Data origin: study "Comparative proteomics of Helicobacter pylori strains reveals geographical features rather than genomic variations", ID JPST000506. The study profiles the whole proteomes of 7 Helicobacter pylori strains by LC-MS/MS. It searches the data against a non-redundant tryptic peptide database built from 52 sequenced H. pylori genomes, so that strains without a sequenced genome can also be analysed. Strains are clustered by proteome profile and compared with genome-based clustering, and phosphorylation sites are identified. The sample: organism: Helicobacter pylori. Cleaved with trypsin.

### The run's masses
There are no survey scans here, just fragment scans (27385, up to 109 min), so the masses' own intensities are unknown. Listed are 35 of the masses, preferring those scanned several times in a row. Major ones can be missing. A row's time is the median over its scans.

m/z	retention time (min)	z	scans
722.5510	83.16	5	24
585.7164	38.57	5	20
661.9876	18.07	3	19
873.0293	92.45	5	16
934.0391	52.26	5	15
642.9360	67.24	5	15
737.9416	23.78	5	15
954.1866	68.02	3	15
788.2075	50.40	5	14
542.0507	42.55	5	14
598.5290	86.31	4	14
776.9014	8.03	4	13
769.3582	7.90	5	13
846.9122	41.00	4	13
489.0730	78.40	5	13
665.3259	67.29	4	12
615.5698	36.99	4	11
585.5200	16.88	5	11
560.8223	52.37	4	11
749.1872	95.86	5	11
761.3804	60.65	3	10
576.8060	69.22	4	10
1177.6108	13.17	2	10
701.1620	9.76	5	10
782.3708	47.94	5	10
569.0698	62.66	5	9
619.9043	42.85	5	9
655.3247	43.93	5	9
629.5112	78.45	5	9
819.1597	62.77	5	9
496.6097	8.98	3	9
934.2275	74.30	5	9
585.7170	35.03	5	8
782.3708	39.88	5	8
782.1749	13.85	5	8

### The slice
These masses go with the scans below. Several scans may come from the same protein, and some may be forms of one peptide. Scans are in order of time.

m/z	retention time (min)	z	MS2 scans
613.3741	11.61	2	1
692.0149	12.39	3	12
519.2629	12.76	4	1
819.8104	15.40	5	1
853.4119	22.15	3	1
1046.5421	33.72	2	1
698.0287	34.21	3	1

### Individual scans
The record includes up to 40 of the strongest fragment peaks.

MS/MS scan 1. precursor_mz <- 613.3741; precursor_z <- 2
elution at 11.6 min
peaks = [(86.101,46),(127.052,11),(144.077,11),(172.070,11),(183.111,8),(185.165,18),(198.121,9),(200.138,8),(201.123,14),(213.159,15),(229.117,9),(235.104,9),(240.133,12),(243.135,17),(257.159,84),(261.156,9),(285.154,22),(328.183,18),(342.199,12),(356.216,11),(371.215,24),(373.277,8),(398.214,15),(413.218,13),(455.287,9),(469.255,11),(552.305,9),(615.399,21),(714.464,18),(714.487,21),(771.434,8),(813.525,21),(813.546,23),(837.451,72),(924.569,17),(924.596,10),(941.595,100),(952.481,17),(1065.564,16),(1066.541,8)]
Leading candidate: [Carbamidomethyl]-NIQVVLELLK - 85%
Source protein: 2,3,4,5-tetrahydropyridine-2,6-dicarboxylate N-succinyltransferase (dapD, O25343)
Matched peaks: 941.60 y8 | 257.16 a2 | 813.55 y7 | 285.15 b2 | 615.40 y5 | 714.49 y6 | 185.17 VL-CO internal | 924.57 y8-NH3 | 213.16 VL internal | 413.22 b3 | 342.20 VLE internal | 356.22 LEL internal | 144.08 a1 | 172.07 b1 | 373.28 y3

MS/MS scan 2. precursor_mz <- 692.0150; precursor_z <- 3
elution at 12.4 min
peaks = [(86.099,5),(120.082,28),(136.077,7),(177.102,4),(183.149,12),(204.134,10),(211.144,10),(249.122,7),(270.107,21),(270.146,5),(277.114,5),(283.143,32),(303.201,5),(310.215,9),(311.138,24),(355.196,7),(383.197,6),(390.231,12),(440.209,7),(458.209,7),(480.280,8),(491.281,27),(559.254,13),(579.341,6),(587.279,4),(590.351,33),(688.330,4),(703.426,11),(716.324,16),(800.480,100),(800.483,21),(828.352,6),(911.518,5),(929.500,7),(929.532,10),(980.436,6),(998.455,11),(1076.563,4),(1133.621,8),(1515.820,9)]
Leading candidate: FYFTPGDLGFEPIVTSVGK - 99%
Source protein: Carbon-nitrogen hydrolase (HPKE_09240, A0A7G1HN49)
Matched peaks: 590.35 y6 | 283.14 a2 | 120.08 immonium F | 491.28 y5 | 311.14 b2 | 270.11 PGD internal | 800.48 y8 | 559.25 b4 | 183.15 PI-CO internal | 390.23 y4 | 998.46 b9 | 703.43 y7 | 211.14 PI internal | 204.13 y2 | 929.53 y9 | 1515.82 y15 | 1133.62 y11 | 249.12 FT internal | 136.08 immonium Y | 458.21 b3 | 828.35 b7 | 980.44 b9-H2O | 303.20 y3 | 911.52 y9-H2O | 587.28 PGDLGF internal

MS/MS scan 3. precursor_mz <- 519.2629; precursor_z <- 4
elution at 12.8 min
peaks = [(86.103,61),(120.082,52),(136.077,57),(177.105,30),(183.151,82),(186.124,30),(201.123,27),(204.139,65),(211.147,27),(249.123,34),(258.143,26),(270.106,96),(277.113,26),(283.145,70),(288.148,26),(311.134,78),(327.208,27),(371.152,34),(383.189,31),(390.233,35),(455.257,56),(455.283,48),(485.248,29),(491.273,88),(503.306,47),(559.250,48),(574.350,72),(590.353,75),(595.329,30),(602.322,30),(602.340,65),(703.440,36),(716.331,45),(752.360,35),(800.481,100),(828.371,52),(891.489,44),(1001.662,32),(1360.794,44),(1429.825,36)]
Same neutral mass as scan 2, at another charge and at about the same time. Recurring here: that scan's b2, b4, b7, y4, y5, y6, y7 and y8.
Leading candidate: FYFTPGDLGFEPIVTSVGK - 90%
Source protein: Carbon-nitrogen hydrolase (HPKE_09240, A0A7G1HN49)
Matched peaks: 800.48 y8 | 270.11 PGD internal | 491.27 y5 | 311.13 b2 | 590.35 y6 | 283.15 a2 | 136.08 immonium Y | 120.08 immonium F | 828.37 b7 | 559.25 b4 | 703.44 y7 | 390.23 y4 | 371.15 TPGD internal | 383.19 PGDL internal | 186.12 y2-H2O

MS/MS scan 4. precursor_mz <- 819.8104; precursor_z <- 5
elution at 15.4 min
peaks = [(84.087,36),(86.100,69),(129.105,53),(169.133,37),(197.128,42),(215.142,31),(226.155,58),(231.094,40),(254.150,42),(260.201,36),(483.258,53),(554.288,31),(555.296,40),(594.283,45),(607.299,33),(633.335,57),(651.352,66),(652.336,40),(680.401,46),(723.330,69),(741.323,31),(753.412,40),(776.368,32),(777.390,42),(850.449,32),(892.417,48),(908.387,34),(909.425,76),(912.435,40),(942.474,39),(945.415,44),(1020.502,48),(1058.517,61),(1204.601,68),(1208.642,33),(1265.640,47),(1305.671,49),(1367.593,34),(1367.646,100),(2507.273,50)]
Leading candidate: QEPKQEPAPVVEEKPAVESGTIIASIYFDFDKYEIK - 60%
Source protein: a variant or close relative of OmpA family protein (F7218_06335, A0A7K1P178), if the peptide is right
Matched peaks: 1367.65 y10 | 723.33 b6-NH3 | 1204.60 y9 | 651.35 PKQEPA internal | 129.11 y1-H2O | 483.26 b4 | 680.40 y5 | 594.28 b5-NH3 | 260.20 y2 | 554.29 PVVEE internal

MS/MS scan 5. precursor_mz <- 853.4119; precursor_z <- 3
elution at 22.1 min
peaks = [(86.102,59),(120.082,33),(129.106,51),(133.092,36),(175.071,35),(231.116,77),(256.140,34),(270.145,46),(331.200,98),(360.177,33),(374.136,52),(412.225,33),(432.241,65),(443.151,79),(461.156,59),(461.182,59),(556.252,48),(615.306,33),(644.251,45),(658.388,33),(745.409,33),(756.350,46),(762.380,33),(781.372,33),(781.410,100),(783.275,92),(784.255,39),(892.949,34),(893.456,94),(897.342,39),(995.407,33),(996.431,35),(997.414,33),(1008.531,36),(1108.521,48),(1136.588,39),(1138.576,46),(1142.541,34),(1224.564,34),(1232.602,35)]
Leading candidate: [Gln->pyro-Glu]-QFDSLSLFGSINKDEISVYTPSK - 90%
Source protein: DUF3971 domain-containing protein (F7218_05790, A0A7K1P0Y6) (or a close relative)
Matched peaks: 781.41 y7 | 331.20 y3 | 443.15 b4-H2O | 231.12 a2 | 432.24 y4 | 374.14 b3 | 1138.58 y10 | 756.35 b7-H2O | 644.25 b6-NH3 | 892.95 y16++ | 120.08 immonium F

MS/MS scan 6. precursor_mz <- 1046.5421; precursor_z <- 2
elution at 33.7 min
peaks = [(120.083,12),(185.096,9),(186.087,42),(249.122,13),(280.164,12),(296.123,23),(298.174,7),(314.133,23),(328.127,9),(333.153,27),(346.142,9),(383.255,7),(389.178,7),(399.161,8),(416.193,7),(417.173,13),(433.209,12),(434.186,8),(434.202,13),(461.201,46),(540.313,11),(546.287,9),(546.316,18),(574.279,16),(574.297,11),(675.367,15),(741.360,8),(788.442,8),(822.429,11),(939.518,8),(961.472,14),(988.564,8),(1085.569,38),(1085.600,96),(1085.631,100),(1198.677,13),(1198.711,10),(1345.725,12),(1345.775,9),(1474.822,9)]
Leading candidate: ANFTPSEFIPSLLENSVVK - 99%
Source protein: DUF3971 domain-containing protein (F7218_05790, A0A7K1P0Y6)
Matched peaks: 1085.63 y10 | 461.20 PSEF internal | 186.09 b2 | 333.15 b3 | 296.12 PSE-H2O internal | 314.13 PSE internal | 546.32 y5 | 675.37 y6 | 434.20 b4 | 417.17 b4-NH3 | 280.16 IPS-H2O internal | 433.21 FTPS internal | 120.08 immonium F | 1198.71 y11 | 1474.82 y13 | 1345.78 y12 | 988.56 y9 | 788.44 y7 | 416.19 b4-H2O | 298.17 IPS internal

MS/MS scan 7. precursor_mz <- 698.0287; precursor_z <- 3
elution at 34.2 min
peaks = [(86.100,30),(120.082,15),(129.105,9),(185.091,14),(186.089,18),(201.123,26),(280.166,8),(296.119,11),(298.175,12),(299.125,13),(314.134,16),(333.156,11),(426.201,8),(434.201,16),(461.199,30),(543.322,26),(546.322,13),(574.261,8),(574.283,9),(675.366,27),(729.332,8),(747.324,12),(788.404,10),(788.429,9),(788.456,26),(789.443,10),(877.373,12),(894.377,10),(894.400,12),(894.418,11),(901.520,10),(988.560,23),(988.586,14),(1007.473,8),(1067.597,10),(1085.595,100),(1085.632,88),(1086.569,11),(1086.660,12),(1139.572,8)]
Same neutral mass as scan 6, in a different charge state and at about the same time. Recurring here: scan 6's b2, b3, b4, y5, y6, y7, y9 and y10.
Leading candidate: ANFTPSEFIPSLLENSVVK - 99%
Source protein: DUF3971 domain-containing protein (F7218_05790, A0A7K1P0Y6)
Matched peaks: 1085.63 y10 | 461.20 PSEF internal | 675.37 y6 | 201.12 SL internal | 543.32 y10++ | 788.46 y7 | 988.56 y9 | 186.09 b2 | 314.13 PSE internal | 434.20 b4 | 120.08 immonium F | 185.09 PS internal | 546.32 y5 | 894.40 b8 | 877.37 b8-NH3 | 298.18 IPS internal | 747.32 b7 | 333.16 b3 | 901.52 y8 | 1067.60 y10-H2O | 574.28 PSEFI internal | 280.17 IPS-H2O internal | 1007.47 b9 | 729.33 b7-H2O

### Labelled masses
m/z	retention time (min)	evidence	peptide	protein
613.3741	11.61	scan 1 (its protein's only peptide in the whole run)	[Carbamidomethyl]-NIQVVLELLK	dapD (rests on one peptide)
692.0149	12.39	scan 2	FYFTPGDLGFEPIVTSVGK	Carbon-nitrogen hydrolase (A0A7G1HN49)
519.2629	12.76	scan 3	FYFTPGDLGFEPIVTSVGK	Carbon-nitrogen hydrolase (A0A7G1HN49)
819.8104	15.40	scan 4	QEPKQEPAPVVEEKPAVESGTIIASIYFDFDKYEIK (uncertain)	a variant or close relative of OmpA family protein (A0A7K1P178), if the peptide is right
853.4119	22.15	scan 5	[Gln->pyro-Glu]-QFDSLSLFGSINKDEISVYTPSK	DUF3971 domain-containing protein (A0A7K1P0Y6) (or a close relative)
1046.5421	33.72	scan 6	ANFTPSEFIPSLLENSVVK	DUF3971 domain-containing protein (A0A7K1P0Y6)
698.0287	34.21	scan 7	ANFTPSEFIPSLLENSVVK	DUF3971 domain-containing protein (A0A7K1P0Y6)

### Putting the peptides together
- Scans 5, 6 and 7: 2 peptides of DUF3971 domain-containing protein (F7218_05790, A0A7K1P0Y6). These scans cover residues 249-267 and 621-643 of its 977 residues. 1 of the peptides could also come from a close relative.